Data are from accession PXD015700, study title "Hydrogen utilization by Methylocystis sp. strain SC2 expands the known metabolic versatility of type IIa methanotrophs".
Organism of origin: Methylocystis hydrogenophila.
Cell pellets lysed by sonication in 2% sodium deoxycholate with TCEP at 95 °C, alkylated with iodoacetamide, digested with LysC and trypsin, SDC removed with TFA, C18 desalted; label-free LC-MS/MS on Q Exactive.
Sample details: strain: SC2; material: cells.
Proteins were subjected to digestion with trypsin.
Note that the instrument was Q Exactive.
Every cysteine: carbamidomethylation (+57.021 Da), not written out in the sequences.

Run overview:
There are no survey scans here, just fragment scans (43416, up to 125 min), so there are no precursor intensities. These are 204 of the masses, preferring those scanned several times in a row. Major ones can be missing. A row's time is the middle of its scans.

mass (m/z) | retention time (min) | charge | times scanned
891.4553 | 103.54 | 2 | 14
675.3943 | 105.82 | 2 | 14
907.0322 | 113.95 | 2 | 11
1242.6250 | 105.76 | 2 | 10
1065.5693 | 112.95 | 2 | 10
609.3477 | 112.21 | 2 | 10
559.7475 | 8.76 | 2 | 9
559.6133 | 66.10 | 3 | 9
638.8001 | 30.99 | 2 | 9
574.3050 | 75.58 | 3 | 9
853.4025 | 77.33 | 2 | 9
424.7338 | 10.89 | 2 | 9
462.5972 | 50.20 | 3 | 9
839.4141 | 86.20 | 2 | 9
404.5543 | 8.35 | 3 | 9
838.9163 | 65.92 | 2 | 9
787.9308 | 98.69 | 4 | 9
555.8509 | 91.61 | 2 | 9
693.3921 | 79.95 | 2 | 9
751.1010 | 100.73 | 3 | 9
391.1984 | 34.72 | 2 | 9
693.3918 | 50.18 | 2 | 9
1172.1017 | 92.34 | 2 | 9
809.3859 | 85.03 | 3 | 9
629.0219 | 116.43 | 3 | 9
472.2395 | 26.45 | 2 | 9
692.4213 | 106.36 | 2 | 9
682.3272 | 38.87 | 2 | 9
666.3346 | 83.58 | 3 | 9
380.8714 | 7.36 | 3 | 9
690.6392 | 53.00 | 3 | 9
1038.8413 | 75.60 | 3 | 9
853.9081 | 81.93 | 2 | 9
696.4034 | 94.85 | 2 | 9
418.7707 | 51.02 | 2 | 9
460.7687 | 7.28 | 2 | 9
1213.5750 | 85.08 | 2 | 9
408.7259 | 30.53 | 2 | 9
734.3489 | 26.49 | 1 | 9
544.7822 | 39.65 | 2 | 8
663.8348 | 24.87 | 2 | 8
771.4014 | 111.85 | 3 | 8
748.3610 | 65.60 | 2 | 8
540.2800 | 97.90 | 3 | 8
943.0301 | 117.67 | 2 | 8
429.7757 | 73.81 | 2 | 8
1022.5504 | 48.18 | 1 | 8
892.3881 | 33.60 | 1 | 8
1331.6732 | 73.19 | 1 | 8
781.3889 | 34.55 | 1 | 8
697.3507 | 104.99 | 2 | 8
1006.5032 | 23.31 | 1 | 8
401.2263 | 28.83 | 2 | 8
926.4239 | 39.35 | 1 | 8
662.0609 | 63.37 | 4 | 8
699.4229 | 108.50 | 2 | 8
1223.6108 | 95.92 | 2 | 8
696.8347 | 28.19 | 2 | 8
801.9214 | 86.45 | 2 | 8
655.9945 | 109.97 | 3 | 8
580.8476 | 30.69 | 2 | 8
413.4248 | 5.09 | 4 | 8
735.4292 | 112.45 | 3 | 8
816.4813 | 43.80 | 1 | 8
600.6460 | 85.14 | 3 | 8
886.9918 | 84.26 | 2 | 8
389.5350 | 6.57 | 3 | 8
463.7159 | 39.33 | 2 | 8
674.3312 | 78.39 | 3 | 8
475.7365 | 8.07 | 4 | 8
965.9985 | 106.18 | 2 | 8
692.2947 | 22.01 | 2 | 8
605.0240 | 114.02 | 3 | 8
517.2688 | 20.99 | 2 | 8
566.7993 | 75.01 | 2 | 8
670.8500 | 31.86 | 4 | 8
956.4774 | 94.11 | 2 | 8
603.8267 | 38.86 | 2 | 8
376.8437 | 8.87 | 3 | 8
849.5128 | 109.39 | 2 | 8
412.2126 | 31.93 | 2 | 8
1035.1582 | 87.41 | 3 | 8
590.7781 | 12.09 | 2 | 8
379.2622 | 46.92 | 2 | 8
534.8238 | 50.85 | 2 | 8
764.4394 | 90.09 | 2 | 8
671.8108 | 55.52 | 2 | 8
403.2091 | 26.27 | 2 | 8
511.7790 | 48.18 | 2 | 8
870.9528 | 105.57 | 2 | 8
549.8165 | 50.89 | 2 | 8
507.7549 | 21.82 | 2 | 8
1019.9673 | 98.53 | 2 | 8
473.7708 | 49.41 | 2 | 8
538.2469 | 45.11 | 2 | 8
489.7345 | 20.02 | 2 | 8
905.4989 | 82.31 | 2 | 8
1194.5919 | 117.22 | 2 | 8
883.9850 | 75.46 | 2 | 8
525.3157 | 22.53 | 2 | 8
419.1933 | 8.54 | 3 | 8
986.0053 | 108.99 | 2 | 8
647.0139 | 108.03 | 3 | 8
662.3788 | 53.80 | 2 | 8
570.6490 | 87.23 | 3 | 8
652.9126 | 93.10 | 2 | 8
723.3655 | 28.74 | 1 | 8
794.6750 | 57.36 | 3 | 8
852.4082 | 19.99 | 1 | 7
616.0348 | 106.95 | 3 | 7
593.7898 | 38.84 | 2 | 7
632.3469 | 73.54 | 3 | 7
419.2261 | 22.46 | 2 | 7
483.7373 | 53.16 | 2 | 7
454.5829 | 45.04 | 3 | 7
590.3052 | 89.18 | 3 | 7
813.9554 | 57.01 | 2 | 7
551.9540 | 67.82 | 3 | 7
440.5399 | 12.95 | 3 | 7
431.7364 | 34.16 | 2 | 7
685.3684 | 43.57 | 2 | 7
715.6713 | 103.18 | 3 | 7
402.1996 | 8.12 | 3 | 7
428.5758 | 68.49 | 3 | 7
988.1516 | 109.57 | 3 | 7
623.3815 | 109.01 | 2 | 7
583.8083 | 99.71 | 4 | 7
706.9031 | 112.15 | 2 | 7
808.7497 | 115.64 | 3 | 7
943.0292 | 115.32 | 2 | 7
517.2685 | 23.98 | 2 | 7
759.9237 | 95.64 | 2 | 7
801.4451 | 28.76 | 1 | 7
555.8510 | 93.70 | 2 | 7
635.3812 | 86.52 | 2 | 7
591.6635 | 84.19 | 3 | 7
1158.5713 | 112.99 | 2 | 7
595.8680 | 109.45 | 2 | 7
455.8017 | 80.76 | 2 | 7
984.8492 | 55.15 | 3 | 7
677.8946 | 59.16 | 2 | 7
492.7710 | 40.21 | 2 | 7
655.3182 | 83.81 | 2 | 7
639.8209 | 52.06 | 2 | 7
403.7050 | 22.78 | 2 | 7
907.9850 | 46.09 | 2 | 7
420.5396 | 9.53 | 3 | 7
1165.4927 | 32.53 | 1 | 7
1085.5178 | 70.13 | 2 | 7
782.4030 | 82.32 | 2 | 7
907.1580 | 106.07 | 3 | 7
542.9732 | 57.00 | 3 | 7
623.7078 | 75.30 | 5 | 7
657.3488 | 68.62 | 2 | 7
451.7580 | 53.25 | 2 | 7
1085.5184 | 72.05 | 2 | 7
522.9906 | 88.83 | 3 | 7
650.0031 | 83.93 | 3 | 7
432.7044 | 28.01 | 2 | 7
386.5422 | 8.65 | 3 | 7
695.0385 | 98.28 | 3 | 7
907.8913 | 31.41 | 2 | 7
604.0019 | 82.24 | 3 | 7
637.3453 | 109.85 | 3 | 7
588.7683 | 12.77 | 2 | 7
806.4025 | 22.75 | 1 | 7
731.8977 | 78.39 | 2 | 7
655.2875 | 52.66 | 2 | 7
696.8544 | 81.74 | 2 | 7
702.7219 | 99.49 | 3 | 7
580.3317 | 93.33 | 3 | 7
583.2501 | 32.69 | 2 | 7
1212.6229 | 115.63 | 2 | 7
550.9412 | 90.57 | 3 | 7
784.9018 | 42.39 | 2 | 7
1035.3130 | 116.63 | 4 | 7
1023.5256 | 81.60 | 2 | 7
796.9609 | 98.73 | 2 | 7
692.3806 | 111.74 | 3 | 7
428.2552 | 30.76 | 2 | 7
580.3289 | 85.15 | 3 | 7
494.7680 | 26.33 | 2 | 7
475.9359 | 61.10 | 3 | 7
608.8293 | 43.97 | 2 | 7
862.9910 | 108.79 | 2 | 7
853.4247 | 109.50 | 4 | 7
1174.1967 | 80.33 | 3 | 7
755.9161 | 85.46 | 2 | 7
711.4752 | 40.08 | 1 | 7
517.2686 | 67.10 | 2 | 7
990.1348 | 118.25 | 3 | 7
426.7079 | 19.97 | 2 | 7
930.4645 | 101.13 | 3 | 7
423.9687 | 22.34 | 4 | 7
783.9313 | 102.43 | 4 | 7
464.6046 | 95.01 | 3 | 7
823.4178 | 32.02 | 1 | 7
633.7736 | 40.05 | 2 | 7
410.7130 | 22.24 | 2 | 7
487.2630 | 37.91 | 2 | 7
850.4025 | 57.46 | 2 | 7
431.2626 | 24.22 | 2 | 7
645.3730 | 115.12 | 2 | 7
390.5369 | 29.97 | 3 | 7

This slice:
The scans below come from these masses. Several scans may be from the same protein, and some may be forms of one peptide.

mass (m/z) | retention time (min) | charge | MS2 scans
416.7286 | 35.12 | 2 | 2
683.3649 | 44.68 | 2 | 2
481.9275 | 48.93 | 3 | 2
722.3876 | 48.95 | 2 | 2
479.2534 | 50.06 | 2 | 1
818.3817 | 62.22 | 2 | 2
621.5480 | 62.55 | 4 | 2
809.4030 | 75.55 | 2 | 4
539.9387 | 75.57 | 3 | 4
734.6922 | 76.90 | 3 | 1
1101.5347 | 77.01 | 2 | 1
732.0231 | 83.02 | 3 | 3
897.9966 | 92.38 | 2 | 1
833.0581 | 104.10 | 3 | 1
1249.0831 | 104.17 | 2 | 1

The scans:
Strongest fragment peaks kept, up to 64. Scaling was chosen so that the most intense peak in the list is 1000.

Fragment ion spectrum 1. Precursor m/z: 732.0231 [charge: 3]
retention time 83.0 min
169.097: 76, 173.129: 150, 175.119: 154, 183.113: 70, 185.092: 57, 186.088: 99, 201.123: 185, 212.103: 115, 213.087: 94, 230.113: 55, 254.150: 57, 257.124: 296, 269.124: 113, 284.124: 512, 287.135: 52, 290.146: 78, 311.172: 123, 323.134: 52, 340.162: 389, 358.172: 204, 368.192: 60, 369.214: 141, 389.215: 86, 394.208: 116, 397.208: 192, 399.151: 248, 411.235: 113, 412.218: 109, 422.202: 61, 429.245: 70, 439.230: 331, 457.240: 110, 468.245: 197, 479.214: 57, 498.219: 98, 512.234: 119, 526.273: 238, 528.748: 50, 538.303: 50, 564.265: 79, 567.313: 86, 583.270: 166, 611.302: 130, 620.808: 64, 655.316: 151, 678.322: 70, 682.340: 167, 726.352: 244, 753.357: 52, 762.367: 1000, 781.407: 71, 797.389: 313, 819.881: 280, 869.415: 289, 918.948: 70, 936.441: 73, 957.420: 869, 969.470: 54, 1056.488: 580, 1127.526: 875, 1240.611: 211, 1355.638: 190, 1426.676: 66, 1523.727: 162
Candidates, best first:
#1 AGQTVVEPADVAVCAAEHVDR (prob. 0.99)
Protein: Methyltransferase domain-containing protein (EHO51_11045, A0A3G8M7Z7, Methylocystis rosea)
Peaks accounted for: {"169.097": "int. PA", "173.129": "int. TV-CO", "175.119": "y1", "183.113": "int. TV-H2O", "186.088": "int. GQ", "201.123": "int. TV", "212.103": "int. QT-H2O", "230.113": "int. QT", "257.124": "b3", "269.124": "int. GQT-H2O", "284.124": "int. PAD", "287.135": "int. GQT", "290.146": "y2", "340.162": "b4-H2O", "358.172": "b4", "389.215": "y3", "397.208": "int. VEPA", "429.245": "a5", "439.230": "b5-H2O", "457.240": "b5", "479.214": "y8++", "526.273": "y4", "528.748": "y9++", "538.303": "b6-H2O", "564.265": "y10++", "655.316": "y5", "726.352": "y6", "797.389": "y7", "819.881": "y15++", "869.415": "y16++", "918.948": "y17++", "957.420": "y8", "969.470": "y18++", "1056.488": "y9", "1127.526": "y10"}

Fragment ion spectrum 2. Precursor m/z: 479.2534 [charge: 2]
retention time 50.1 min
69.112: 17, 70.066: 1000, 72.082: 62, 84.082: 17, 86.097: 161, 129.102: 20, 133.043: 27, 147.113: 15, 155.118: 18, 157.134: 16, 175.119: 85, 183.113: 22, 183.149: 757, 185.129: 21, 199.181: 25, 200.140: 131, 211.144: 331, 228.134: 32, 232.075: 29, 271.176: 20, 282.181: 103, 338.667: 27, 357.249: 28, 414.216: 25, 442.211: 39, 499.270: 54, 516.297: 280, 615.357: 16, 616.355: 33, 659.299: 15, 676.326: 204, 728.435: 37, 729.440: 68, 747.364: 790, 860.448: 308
Candidates, best first:
#1 PIACPMLR (prob. 0.99)
Protein: Methyltransferase domain-containing protein (EHO51_11045, A0A3G8M7Z7, Methylocystis rosea)
Peaks accounted for: {"70.066": "imm P", "86.097": "imm L/I", "133.043": "imm C(cam)", "157.134": "int. IA-CO", "175.119": "y1", "183.149": "a2", "185.129": "int. IA", "211.144": "b2", "232.075": "int. AC", "271.176": "y2-NH3", "282.181": "b3", "338.667": "y5++", "414.216": "a4", "442.211": "b4", "499.270": "y4-NH3", "516.297": "y4", "659.299": "y5-NH3", "676.326": "y5", "747.364": "y6", "860.448": "y7"}

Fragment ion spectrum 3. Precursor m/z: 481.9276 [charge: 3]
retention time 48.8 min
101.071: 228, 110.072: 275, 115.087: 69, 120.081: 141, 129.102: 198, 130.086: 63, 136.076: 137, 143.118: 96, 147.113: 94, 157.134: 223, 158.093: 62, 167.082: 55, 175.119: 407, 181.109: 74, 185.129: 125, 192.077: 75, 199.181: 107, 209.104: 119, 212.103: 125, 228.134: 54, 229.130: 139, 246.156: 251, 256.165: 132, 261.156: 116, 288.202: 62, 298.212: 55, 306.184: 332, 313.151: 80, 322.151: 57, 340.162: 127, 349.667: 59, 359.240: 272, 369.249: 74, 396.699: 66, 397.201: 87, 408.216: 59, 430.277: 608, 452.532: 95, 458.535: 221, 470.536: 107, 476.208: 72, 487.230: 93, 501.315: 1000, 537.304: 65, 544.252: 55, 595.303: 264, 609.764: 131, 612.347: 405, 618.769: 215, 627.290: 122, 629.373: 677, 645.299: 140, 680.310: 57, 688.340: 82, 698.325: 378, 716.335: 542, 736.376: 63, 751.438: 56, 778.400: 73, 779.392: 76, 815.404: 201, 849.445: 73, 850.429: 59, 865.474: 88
Candidates, best first:
#1 TTHFGTAVQAAIAR (prob. 0.99)
Protein: Methyltransferase domain-containing protein (EHO51_11045, A0A3G8M7Z7, Methylocystis rosea)
Peaks accounted for: {"101.071": "imm Q", "110.072": "imm H", "120.081": "imm F", "157.134": "int. AI-CO", "158.093": "y1-NH3", "175.119": "y1", "185.129": "int. AI", "228.134": "int. VQ", "229.130": "y2-NH3", "246.156": "y2", "256.165": "int. AAI", "322.151": "b3-H2O", "340.162": "b3", "349.667": "b7-H2O++", "359.240": "y3", "430.277": "y4", "487.230": "b4", "501.315": "y5", "544.252": "b5", "612.347": "y6-NH3", "627.290": "b6-H2O", "629.373": "y6", "645.299": "b6", "688.340": "a7", "698.325": "b7-H2O", "716.335": "b7", "815.404": "b8"}

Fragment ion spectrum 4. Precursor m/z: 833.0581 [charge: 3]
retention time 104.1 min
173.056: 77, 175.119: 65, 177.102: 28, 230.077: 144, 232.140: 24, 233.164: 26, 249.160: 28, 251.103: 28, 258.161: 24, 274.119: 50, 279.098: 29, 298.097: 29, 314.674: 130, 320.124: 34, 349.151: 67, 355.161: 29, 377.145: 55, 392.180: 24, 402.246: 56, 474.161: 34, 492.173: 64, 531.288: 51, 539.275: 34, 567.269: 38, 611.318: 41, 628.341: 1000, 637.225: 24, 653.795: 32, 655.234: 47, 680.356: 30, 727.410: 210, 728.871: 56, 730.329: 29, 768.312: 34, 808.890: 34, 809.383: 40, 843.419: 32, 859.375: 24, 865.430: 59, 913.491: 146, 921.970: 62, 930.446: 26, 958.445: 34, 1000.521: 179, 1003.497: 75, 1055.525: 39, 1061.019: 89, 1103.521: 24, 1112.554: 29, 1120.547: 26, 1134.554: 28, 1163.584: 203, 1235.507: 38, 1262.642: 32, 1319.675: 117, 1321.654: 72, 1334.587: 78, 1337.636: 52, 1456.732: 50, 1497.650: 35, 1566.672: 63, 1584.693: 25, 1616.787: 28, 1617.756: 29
Candidates, best first:
#1 DGGFDYIICHGVYSWVPEQVR (prob. 0.99)
Protein: Methyltransferase domain-containing protein (EHO51_11045, A0A3G8M7Z7, Methylocystis rosea)
Peaks accounted for: {"173.056": "b2", "175.119": "y1", "230.077": "b3", "251.103": "int. YS", "274.119": "int. SW", "279.098": "int. DY", "298.097": "int. CH", "314.674": "y5++", "320.124": "int. GFD", "349.151": "a4", "355.161": "int. PEQ", "377.145": "b4", "392.180": "int. DYI", "402.246": "y3", "474.161": "b5-H2O", "492.173": "b5", "531.288": "y4", "611.318": "y5-NH3", "628.341": "y5", "637.225": "b6-H2O", "655.234": "b6", "727.410": "y6", "728.871": "y12++", "768.312": "b7", "808.890": "y13++", "865.430": "y14++", "913.491": "y7", "921.970": "y15++", "1000.521": "y8", "1003.497": "y16++", "1061.019": "y17++", "1134.554": "y18++", "1163.584": "y9", "1235.507": "b11", "1262.642": "y10", "1319.675": "y11", "1334.587": "b12", "1456.732": "y12", "1497.650": "b13", "1566.672": "b14-H2O", "1584.693": "b14"}

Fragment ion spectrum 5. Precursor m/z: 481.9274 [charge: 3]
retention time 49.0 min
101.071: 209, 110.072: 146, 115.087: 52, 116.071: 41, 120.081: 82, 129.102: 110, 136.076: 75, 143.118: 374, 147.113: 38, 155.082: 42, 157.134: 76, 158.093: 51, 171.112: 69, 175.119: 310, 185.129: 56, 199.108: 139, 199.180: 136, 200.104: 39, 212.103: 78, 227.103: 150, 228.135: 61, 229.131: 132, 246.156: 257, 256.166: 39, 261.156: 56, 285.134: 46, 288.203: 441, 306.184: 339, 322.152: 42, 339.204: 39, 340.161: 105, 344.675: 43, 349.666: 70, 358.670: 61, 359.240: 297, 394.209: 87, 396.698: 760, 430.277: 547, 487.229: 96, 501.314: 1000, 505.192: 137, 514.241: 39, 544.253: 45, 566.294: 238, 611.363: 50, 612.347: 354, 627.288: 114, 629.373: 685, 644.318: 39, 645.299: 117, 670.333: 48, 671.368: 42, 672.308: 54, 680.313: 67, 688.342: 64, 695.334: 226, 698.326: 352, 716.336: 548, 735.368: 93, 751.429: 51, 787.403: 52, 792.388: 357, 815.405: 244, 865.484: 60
Same precursor as scan 3 and at about the same time. The peaks in common include scan 3's b7, b8, y1, y2, y3, y4, y5 and y6.
Candidates, best first:
#1 TTHFGTAVQAAIAR (prob. 0.99)
Protein: Methyltransferase domain-containing protein (EHO51_11045, A0A3G8M7Z7, Methylocystis rosea)
Peaks accounted for: {"101.071": "imm Q", "110.072": "imm H", "120.081": "imm F", "143.118": "int. AV-CO", "157.134": "int. AI-CO", "158.093": "y1-NH3", "171.112": "int. AV", "175.119": "y1", "185.129": "int. AI", "200.104": "int. QA", "228.135": "int. VQ", "229.131": "y2-NH3", "246.156": "y2", "256.166": "int. AAI", "285.134": "int. HF", "322.152": "b3-H2O", "340.161": "b3", "349.666": "b7-H2O++", "358.670": "b7++", "359.240": "y3", "430.277": "y4", "487.229": "b4", "501.314": "y5", "544.253": "b5", "612.347": "y6-NH3", "627.288": "b6-H2O", "629.373": "y6", "645.299": "b6", "688.342": "a7", "698.326": "b7-H2O", "716.336": "b7", "815.405": "b8"}

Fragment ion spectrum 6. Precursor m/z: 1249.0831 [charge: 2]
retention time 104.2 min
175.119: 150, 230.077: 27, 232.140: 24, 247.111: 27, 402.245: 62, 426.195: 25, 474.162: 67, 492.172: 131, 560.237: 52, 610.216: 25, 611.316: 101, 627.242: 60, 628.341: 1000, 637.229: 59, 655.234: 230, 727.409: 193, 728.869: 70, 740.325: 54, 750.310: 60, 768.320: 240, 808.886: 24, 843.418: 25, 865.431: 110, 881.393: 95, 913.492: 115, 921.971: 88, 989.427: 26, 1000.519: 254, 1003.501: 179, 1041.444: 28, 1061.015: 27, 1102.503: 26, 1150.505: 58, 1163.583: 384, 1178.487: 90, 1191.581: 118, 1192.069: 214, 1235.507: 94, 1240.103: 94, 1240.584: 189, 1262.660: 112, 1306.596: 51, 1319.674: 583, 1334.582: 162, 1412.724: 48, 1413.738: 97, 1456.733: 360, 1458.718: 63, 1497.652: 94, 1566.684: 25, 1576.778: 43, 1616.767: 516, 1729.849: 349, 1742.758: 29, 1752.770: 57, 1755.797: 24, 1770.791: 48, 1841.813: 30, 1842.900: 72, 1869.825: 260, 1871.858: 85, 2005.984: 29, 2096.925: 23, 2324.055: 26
Same neutral mass as scan 4, at another charge and at about the same time. Recurring here: scan 4's y11, y12, y12++, y13++, y14++, y15++, y16++ and y17++.
Candidates, best first:
#1 DGGFDYIICHGVYSWVPEQVR (prob. 0.99)
Protein: Methyltransferase domain-containing protein (EHO51_11045, A0A3G8M7Z7, Methylocystis rosea)
Peaks accounted for: {"175.119": "y1", "230.077": "b3", "402.245": "y3", "474.162": "b5-H2O", "492.172": "b5", "611.316": "y5-NH3", "627.242": "a6", "628.341": "y5", "637.229": "b6-H2O", "655.234": "b6", "727.409": "y6", "728.869": "y12++", "740.325": "b13-H2O++", "750.310": "b7-H2O", "768.320": "b7", "808.886": "y13++", "865.431": "y14++", "881.393": "b8", "913.492": "y7", "921.971": "y15++", "1000.519": "y8", "1003.501": "y16++", "1041.444": "b9", "1061.015": "y17++", "1150.505": "a10", "1163.583": "y9", "1178.487": "b10", "1191.581": "y20++", "1235.507": "b11", "1240.584": "precursor-NH3++", "1262.660": "y10", "1306.596": "a12", "1319.674": "y11", "1334.582": "b12", "1456.733": "y12", "1497.652": "b13", "1566.684": "b14-H2O", "1616.767": "y13", "1729.849": "y14", "1752.770": "b15-H2O", "1869.825": "b16", "2005.984": "y16"}

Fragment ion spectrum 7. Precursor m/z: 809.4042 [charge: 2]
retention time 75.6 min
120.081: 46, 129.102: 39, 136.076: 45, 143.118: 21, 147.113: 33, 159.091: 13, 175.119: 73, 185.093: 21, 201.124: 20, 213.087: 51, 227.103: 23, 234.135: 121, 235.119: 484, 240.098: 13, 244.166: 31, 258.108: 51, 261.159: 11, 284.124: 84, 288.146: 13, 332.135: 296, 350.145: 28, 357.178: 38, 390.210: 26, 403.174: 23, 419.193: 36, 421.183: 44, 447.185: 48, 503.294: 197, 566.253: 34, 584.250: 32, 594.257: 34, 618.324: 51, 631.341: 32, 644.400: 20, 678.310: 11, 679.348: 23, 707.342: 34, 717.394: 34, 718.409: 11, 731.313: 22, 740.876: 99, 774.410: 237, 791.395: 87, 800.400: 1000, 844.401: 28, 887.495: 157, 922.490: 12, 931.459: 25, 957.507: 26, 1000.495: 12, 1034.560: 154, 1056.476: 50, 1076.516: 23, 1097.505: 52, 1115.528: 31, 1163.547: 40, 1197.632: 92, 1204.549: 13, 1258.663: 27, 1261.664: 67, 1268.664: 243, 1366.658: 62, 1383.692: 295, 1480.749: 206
Candidates, best first:
#1 HPDAYFLGVDLSQR (prob. 0.99)
Protein: Methyltransferase domain-containing protein (EHO51_11045, A0A3G8M7Z7, Methylocystis rosea)
Peaks accounted for: {"120.081": "imm F", "136.076": "imm Y", "175.119": "y1", "185.093": "int. PD-CO", "201.124": "int. LS", "213.087": "int. PD", "235.119": "b2", "261.159": "int. FL", "284.124": "int. PDA", "332.135": "b3-H2O", "350.145": "b3", "390.210": "y3", "403.174": "b4-H2O", "421.183": "b4", "447.185": "int. PDAY", "503.294": "y4", "584.250": "b5", "594.257": "int. PDAYF", "618.324": "y5", "707.342": "int. PDAYFL", "717.394": "y6", "731.313": "b6", "740.876": "y13++", "774.410": "y7", "800.400": "precursor-H2O++", "844.401": "b7", "887.495": "y8", "1000.495": "b9", "1034.560": "y9", "1097.505": "b10-H2O", "1115.528": "b10", "1197.632": "y10", "1268.664": "y11", "1366.658": "y12-NH3", "1383.692": "y12", "1480.749": "y13"}

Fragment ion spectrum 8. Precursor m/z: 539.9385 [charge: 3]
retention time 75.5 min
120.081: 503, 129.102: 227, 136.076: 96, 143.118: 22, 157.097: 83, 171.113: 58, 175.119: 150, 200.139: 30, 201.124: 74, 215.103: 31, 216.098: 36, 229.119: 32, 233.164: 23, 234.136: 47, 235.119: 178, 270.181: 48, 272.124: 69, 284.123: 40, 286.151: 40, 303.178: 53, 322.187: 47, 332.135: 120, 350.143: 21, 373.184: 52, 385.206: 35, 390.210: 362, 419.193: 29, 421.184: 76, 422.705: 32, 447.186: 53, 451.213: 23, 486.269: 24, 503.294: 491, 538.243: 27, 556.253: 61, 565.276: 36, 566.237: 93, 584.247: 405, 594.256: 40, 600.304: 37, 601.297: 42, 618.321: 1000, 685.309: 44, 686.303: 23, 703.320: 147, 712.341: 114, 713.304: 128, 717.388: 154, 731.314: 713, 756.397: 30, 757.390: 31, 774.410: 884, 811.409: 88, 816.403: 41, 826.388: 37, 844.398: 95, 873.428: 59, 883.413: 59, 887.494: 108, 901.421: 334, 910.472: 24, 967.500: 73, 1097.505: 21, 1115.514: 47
Same neutral mass as scan 7, in a different charge state and at about the same time. The peaks in common include that scan's b10, y1, y3, y4, y5, y6, y7 and y8.
Candidates, best first:
#1 HPDAYFLGVDLSQR (prob. 0.99)
Protein: Methyltransferase domain-containing protein (EHO51_11045, A0A3G8M7Z7, Methylocystis rosea)
Peaks accounted for: {"120.081": "imm F", "129.102": "int. GV-CO", "136.076": "imm Y", "143.118": "int. LG-CO", "157.097": "int. GV", "171.113": "int. LG", "175.119": "y1", "201.124": "int. LS", "215.103": "int. VD", "216.098": "int. SQ", "229.119": "int. DL", "235.119": "b2", "270.181": "int. LGV", "272.124": "int. GVD", "284.123": "int. PDA", "286.151": "y2-NH3", "303.178": "y2", "332.135": "b3-H2O", "350.143": "b3", "373.184": "y3-NH3", "385.206": "int. LGVD", "390.210": "y3", "421.184": "b4", "422.705": "b7++", "447.186": "int. PDAY", "451.213": "b8++", "486.269": "y4-NH3", "503.294": "y4", "556.253": "a5", "566.237": "b5-H2O", "584.247": "b5", "594.256": "int. PDAYF", "600.304": "y5-H2O", "601.297": "y5-NH3", "618.321": "y5", "703.320": "a6", "713.304": "b6-H2O", "717.388": "y6", "731.314": "b6", "756.397": "y7-H2O", "757.390": "y7-NH3", "774.410": "y7", "816.403": "a7", "826.388": "b7-H2O", "844.398": "b7", "873.428": "a8", "883.413": "b8-H2O", "887.494": "y8", "901.421": "b8", "1097.505": "b10-H2O", "1115.514": "b10"}

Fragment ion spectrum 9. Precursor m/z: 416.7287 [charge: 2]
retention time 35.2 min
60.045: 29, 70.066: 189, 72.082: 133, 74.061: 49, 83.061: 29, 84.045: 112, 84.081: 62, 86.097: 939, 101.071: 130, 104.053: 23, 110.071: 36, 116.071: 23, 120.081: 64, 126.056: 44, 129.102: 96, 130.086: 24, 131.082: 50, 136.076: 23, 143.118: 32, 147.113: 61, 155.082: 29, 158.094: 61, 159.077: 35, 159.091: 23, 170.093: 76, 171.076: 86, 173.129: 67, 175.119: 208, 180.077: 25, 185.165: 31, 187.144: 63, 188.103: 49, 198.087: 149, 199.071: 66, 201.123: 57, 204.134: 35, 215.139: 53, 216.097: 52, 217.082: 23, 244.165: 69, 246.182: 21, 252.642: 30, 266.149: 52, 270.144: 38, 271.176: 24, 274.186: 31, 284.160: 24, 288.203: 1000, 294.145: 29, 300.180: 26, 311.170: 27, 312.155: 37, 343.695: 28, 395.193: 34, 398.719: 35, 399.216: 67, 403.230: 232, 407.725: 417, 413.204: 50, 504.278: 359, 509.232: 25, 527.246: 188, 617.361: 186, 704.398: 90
Candidates, best first:
#1 QSLTDLR (prob. 0.99)
Protein: Methyltransferase domain-containing protein (EHO51_11045, A0A3G8M7Z7, Methylocystis rosea)
Peaks accounted for: {"60.045": "imm S", "74.061": "imm T", "84.045": "imm Q-NH3", "86.097": "imm L/I", "101.071": "a1", "158.094": "y1-NH3", "173.129": "int. SL-CO", "175.119": "y1", "187.144": "int. LT-CO", "188.103": "a2", "198.087": "b2-H2O", "199.071": "b2-NH3", "201.123": "int. SL", "215.139": "int. LT", "216.097": "b2", "217.082": "int. TD", "252.642": "y4++", "271.176": "y2-NH3", "288.203": "y2", "300.180": "y5-H2O++", "311.170": "b3-H2O", "312.155": "b3-NH3", "343.695": "y6-H2O++", "403.230": "y3", "407.725": "precursor-H2O++", "413.204": "b4-NH3", "504.278": "y4", "527.246": "b5-H2O", "617.361": "y5", "704.398": "y6"}

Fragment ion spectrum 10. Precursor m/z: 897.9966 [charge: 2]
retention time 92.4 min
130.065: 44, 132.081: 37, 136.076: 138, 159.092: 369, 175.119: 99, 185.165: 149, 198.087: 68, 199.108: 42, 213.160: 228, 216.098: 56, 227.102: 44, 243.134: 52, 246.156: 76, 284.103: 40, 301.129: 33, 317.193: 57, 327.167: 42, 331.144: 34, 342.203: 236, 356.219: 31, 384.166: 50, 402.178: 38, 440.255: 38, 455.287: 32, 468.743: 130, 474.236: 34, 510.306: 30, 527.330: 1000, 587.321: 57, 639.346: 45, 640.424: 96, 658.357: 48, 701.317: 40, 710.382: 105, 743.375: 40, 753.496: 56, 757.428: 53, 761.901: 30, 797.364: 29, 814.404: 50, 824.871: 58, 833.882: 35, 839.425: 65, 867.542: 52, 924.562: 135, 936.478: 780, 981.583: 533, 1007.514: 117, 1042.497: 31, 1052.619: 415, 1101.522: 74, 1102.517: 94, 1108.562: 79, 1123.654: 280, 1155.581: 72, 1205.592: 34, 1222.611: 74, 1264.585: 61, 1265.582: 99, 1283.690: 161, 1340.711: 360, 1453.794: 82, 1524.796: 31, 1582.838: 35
Candidates, best first:
#1 VLELGCAAGGNLIPLAAR (prob. 0.99)
Protein: Methyltransferase domain-containing protein (EHO51_11045, A0A3G8M7Z7, Methylocystis rosea)
Peaks accounted for: {"175.119": "y1", "185.165": "a2", "213.160": "b2", "243.134": "int. LE", "246.156": "y2", "317.193": "y3", "331.144": "int. LGC", "342.203": "b3", "356.219": "int. LEL", "402.178": "int. LGCA", "455.287": "b4", "510.306": "y5-NH3", "527.330": "y5", "743.375": "b7", "753.496": "y7", "867.542": "y8", "924.562": "y9", "981.583": "y10", "1042.497": "b11", "1052.619": "y11", "1123.654": "y12", "1155.581": "b12", "1283.690": "y13", "1340.711": "y14", "1453.794": "y15", "1582.838": "y16"}

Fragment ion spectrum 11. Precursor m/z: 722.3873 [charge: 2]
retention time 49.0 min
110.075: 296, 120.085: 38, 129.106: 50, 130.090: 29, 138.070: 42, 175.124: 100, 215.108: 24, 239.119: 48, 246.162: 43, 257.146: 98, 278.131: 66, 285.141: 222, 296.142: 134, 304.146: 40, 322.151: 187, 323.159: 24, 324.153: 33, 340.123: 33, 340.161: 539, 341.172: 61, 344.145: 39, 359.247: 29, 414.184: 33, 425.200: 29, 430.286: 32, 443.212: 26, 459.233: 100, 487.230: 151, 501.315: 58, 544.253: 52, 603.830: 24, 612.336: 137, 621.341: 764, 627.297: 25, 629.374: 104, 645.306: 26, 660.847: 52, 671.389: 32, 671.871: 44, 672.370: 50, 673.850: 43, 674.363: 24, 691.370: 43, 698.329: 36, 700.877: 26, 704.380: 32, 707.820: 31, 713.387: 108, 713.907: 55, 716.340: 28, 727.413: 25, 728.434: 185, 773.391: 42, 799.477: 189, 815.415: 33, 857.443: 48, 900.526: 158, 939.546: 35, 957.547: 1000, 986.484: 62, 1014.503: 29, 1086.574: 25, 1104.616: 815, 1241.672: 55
Same neutral mass as scan 5, in a different charge state and at about the same time. Recurring here: scan 5's b4, b5, b6, b7, b8, y3, y5 and y6.
Candidates, best first:
#1 TTHFGTAVQAAIAR (prob. 0.99)
Protein: Methyltransferase domain-containing protein (EHO51_11045, A0A3G8M7Z7, Methylocystis rosea)
Peaks accounted for: {"322.151": "b3-H2O", "340.161": "b3", "359.247": "y3", "459.233": "a4", "487.230": "b4", "501.315": "y5", "544.253": "b5", "621.341": "y12++", "627.297": "b6-H2O", "629.374": "y6", "645.306": "b6", "671.871": "y13++", "672.370": "y13++ M+1", "698.329": "b7-H2O", "713.387": "precursor-H2O++", "716.340": "b7", "728.434": "y7", "799.477": "y8", "815.415": "b8", "900.526": "y9", "939.546": "y10-H2O", "957.547": "y10", "1014.503": "b10", "1104.616": "y11", "1241.672": "y12"}

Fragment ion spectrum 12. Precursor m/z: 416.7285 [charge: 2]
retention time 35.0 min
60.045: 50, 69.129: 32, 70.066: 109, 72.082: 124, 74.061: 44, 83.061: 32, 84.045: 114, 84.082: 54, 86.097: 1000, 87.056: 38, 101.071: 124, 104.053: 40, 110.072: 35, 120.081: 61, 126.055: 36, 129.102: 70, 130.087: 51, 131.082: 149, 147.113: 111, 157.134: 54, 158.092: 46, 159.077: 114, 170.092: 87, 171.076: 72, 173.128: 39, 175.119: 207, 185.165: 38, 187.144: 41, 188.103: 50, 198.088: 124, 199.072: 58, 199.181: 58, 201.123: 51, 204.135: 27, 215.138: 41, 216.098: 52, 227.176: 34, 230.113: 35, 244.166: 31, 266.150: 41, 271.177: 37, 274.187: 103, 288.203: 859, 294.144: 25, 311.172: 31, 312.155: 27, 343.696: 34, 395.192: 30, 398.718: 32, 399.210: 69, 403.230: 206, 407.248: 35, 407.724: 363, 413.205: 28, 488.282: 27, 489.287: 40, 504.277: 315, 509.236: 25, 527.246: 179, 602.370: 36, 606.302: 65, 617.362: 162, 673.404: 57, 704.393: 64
The same precursor as scan 9 and at about the same time. Shared peaks include that scan's b2, y1, y2, y3, y4, y5 and y6.
Candidates, best first:
#1 QSLTDLR (prob. 0.99)
Protein: Methyltransferase domain-containing protein (EHO51_11045, A0A3G8M7Z7, Methylocystis rosea)
Peaks accounted for: {"60.045": "imm S", "74.061": "imm T", "84.045": "imm Q-NH3", "86.097": "imm L/I", "101.071": "a1", "158.092": "y1-NH3", "173.128": "int. SL-CO", "175.119": "y1", "187.144": "int. LT-CO", "188.103": "a2", "198.088": "b2-H2O", "199.072": "b2-NH3", "201.123": "int. SL", "215.138": "int. LT", "216.098": "b2", "271.177": "y2-NH3", "288.203": "y2", "311.172": "b3-H2O", "312.155": "b3-NH3", "343.696": "y6-H2O++", "403.230": "y3", "407.724": "precursor-H2O++", "413.205": "b4-NH3", "504.277": "y4", "527.246": "b5-H2O", "617.362": "y5", "704.393": "y6"}

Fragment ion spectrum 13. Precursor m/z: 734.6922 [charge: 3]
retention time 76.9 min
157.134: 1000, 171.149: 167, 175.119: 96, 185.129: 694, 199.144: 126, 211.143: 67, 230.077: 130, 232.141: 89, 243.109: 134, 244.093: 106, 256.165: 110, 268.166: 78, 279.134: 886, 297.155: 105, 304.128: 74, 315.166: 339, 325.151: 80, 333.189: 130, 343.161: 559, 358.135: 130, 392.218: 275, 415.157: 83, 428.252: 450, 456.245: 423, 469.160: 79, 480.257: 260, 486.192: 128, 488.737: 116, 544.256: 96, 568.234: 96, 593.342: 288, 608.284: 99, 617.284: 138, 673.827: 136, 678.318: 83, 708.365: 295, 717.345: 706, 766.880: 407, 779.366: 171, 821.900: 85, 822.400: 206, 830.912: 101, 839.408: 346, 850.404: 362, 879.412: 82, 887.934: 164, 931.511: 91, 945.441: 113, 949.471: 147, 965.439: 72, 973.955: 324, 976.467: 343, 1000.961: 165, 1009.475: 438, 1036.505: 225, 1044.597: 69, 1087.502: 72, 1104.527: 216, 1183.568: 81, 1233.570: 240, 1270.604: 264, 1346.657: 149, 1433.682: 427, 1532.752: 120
Candidates, best first:
#1 ALAGDNQVSLEQHMDIFTGR (prob. 0.99)
Protein: Methyltransferase domain-containing protein (EHO51_11045, A0A3G8M7Z7, Methylocystis rosea)
Peaks accounted for: {"157.134": "a2", "175.119": "y1", "185.129": "b2", "230.077": "int. DN", "232.141": "y2", "243.109": "int. NQ", "244.093": "int. AGD", "256.165": "b3", "297.155": "int. QVS-H2O", "315.166": "int. QVS", "333.189": "y3", "358.135": "int. DNQ", "415.157": "int. GDNQ", "428.252": "int. QVSL", "480.257": "y4", "488.737": "y8++", "544.256": "y9-NH3++", "593.342": "y5", "608.284": "y10-H2O++", "617.284": "y10++", "673.827": "y11++", "708.365": "y6", "717.345": "y12++", "766.880": "y13++", "821.900": "y14-H2O++", "822.400": "y14-NH3++", "830.912": "y14++", "839.408": "y7", "879.412": "y15-NH3++", "887.934": "y15++", "945.441": "y16++", "965.439": "y17-NH3++", "973.955": "y17++", "976.467": "y8", "1000.961": "y18-NH3++", "1009.475": "y18++", "1087.502": "y9-NH3", "1104.527": "y9", "1233.570": "y10", "1346.657": "y11", "1433.682": "y12", "1532.752": "y13"}

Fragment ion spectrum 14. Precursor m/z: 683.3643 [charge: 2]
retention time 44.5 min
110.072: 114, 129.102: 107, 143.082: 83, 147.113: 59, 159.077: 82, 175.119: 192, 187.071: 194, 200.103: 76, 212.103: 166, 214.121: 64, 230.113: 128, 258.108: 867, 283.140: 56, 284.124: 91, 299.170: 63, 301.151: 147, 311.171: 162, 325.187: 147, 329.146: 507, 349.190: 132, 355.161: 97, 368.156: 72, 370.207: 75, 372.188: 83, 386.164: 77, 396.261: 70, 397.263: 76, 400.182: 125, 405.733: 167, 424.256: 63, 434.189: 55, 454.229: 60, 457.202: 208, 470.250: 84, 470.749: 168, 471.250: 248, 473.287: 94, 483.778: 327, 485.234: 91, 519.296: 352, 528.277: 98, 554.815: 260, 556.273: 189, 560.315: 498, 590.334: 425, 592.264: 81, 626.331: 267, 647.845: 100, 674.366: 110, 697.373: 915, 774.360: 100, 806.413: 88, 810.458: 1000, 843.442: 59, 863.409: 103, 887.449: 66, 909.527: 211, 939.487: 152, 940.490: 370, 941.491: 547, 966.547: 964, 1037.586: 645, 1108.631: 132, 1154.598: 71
Candidates, best first:
#1 ADAAAGVLHSANLR (prob. 0.99)
Protein: Methyltransferase domain-containing protein (EHO51_11045, A0A3G8M7Z7, Methylocystis rosea)
Peaks accounted for: {"110.072": "imm H", "143.082": "int. AA", "159.077": "a2", "175.119": "y1", "187.071": "b2", "200.103": "int. AAG", "214.121": "int. AAA", "230.113": "a3", "258.108": "b3", "299.170": "int. ANL", "301.151": "a4", "329.146": "b4", "372.188": "a5", "400.182": "b5", "405.733": "y7++", "457.202": "b6", "473.287": "y4", "483.778": "y9++", "519.296": "y10++", "528.277": "a7", "554.815": "y11++", "556.273": "b7", "560.315": "y5", "590.334": "y12++", "647.845": "y13++", "674.366": "precursor-H2O++", "697.373": "y6", "806.413": "b9", "810.458": "y7", "909.527": "y8", "966.547": "y9", "1037.586": "y10", "1108.631": "y11"}

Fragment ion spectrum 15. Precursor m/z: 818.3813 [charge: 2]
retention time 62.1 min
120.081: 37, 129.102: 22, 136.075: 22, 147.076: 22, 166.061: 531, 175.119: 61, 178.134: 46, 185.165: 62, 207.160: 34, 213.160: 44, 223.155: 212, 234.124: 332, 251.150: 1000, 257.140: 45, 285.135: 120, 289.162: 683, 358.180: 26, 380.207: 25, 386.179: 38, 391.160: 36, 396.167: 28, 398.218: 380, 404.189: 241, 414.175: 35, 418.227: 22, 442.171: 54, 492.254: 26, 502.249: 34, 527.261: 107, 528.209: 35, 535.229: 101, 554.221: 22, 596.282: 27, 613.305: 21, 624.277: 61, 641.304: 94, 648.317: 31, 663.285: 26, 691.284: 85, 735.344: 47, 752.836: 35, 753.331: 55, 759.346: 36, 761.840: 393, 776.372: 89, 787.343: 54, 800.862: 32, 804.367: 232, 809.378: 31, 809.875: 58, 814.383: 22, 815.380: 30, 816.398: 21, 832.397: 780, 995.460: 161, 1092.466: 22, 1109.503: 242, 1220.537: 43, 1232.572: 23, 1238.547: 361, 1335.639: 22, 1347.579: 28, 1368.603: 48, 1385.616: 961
Candidates, best first: no peptide assigned

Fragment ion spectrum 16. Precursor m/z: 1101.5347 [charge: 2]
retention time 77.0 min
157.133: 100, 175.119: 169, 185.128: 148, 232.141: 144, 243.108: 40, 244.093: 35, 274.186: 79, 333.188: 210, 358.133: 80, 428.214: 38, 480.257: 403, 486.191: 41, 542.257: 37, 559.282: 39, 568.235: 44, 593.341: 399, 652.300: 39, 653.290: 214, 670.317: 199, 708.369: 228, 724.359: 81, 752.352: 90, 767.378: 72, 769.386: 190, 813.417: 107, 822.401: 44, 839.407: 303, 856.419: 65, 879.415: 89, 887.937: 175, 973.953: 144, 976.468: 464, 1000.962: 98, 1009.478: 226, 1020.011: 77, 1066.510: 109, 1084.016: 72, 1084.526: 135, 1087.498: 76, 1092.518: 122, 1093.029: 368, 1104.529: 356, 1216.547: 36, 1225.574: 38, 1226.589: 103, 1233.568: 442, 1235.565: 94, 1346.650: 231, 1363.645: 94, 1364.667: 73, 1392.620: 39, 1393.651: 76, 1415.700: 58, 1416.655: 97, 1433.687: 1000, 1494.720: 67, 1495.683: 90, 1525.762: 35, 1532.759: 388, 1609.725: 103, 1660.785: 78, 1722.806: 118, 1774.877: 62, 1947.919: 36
The same neutral mass as scan 13, in a different charge state and at about the same time. Recurring here: scan 13's y9, y10, y11, y12, y13, y15++, y17++ and y18++.
Candidates, best first:
#1 ALAGDNQVSLEQHMDIFTGR (prob. 0.99)
Protein: Methyltransferase domain-containing protein (EHO51_11045, A0A3G8M7Z7, Methylocystis rosea)
Peaks accounted for: {"157.133": "a2", "175.119": "y1", "185.128": "b2", "232.141": "y2", "243.108": "int. NQ", "244.093": "int. AGD", "333.188": "y3", "358.133": "int. DNQ", "428.214": "b5", "480.257": "y4", "542.257": "b6", "593.341": "y5", "652.300": "b7-H2O", "653.290": "b7-NH3", "670.317": "b7", "708.369": "y6", "752.352": "b8-NH3", "769.386": "b8", "822.401": "y14-NH3++", "839.407": "y7", "856.419": "b9", "879.415": "y15-NH3++", "887.937": "y15++", "973.953": "y17++", "976.468": "y8", "1000.962": "y18-NH3++", "1009.478": "y18++", "1087.498": "y9-NH3", "1092.518": "precursor-H2O++", "1093.029": "precursor-NH3++", "1104.529": "y9", "1216.547": "y10-NH3", "1226.589": "b12", "1233.568": "y10", "1346.650": "y11", "1363.645": "b13", "1416.655": "y12-NH3", "1433.687": "y12", "1494.720": "b14", "1532.759": "y13", "1609.725": "b15", "1722.806": "b16", "1774.877": "y15"}

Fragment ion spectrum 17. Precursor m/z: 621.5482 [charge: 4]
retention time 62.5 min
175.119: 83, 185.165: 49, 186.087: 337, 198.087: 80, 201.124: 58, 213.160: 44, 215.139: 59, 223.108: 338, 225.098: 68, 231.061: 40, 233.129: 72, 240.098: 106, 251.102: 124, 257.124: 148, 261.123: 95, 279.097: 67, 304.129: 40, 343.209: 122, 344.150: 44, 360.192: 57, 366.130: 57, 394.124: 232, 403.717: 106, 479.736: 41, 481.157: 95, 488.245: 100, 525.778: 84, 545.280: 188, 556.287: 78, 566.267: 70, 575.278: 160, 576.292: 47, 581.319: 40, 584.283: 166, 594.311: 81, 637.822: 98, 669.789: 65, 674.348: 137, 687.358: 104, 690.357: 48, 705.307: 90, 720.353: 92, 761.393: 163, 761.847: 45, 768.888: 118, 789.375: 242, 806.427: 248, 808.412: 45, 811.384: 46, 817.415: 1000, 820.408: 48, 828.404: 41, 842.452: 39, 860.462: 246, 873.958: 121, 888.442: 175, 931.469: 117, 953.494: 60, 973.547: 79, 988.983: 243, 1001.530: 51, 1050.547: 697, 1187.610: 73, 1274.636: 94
Candidates, best first:
#1 NAASYDDLPYVSHPFPQTHPAR (prob. 0.99)
Protein: Methyltransferase domain-containing protein (EHO51_11045, A0A3G8M7Z7, Methylocystis rosea)
Peaks accounted for: {"175.119": "y1", "186.087": "b2", "223.108": "int. SY-CO", "225.098": "int. SH", "231.061": "int. DD", "233.129": "int. PY-CO", "240.098": "b3-NH3", "251.102": "int. SY", "257.124": "b3", "261.123": "int. PY", "279.097": "int. YD", "343.209": "y3", "360.192": "int. PYV", "366.130": "int. SYD", "394.124": "int. YDD", "403.717": "y7++", "481.157": "int. SYDD", "525.778": "y9++", "545.280": "y14+++", "581.319": "y5", "584.283": "int. PYVSH", "594.311": "y10++", "637.822": "y11++", "687.358": "y12++", "768.888": "y13++", "806.427": "y7", "808.412": "y14-H2O++", "817.415": "y14++", "873.958": "y15++", "931.469": "y16++", "953.494": "y8", "988.983": "y17++", "1050.547": "y9", "1187.610": "y10", "1274.636": "y11"}
Further peaks fit a co-eluting peptide: HPIVGEGAVIVDVSPSER [z=3] - y4 488.245, y5 575.278, y6 674.348, b7 690.357, b8 761.393, y7 789.375, b9 860.462, y8 888.442, b10 973.547, y9 1001.530

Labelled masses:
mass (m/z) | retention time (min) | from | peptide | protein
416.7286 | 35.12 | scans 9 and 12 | QSLTDLR | Methyltransferase domain-containing protein (A0A3G8M7Z7)
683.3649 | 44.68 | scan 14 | ADAAAGVLHSANLR | Methyltransferase domain-containing protein (A0A3G8M7Z7)
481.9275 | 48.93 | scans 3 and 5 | TTHFGTAVQAAIAR | Methyltransferase domain-containing protein (A0A3G8M7Z7)
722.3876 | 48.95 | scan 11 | TTHFGTAVQAAIAR | Methyltransferase domain-containing protein (A0A3G8M7Z7)
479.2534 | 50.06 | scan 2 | PIACPMLR | Methyltransferase domain-containing protein (A0A3G8M7Z7)
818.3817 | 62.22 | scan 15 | unknown | -
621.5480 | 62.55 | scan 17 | NAASYDDLPYVSHPFPQTHPAR | Methyltransferase domain-containing protein (A0A3G8M7Z7)
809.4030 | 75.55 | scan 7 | HPDAYFLGVDLSQR | Methyltransferase domain-containing protein (A0A3G8M7Z7)
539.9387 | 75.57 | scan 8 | HPDAYFLGVDLSQR | Methyltransferase domain-containing protein (A0A3G8M7Z7)
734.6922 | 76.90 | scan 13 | ALAGDNQVSLEQHMDIFTGR | Methyltransferase domain-containing protein (A0A3G8M7Z7)
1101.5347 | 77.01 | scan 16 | ALAGDNQVSLEQHMDIFTGR | Methyltransferase domain-containing protein (A0A3G8M7Z7)
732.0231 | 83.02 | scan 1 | AGQTVVEPADVAVCAAEHVDR | Methyltransferase domain-containing protein (A0A3G8M7Z7)
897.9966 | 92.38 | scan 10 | VLELGCAAGGNLIPLAAR | Methyltransferase domain-containing protein (A0A3G8M7Z7)
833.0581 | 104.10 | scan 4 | DGGFDYIICHGVYSWVPEQVR | Methyltransferase domain-containing protein (A0A3G8M7Z7)
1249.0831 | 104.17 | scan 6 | DGGFDYIICHGVYSWVPEQVR | Methyltransferase domain-containing protein (A0A3G8M7Z7)

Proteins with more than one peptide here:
- Scans 1, 2, 3, 4, 5, 6, 7, 8, 9, 10, 11, 12, 13, 14, 16 and 17: 10 peptides of Methyltransferase domain-containing protein (EHO51_11045, A0A3G8M7Z7, Methylocystis rosea). These scans cover residues 2-37, 57-88, 110-116, 119-139, 281-300, 432-453 and 497-517 of its 530 residues.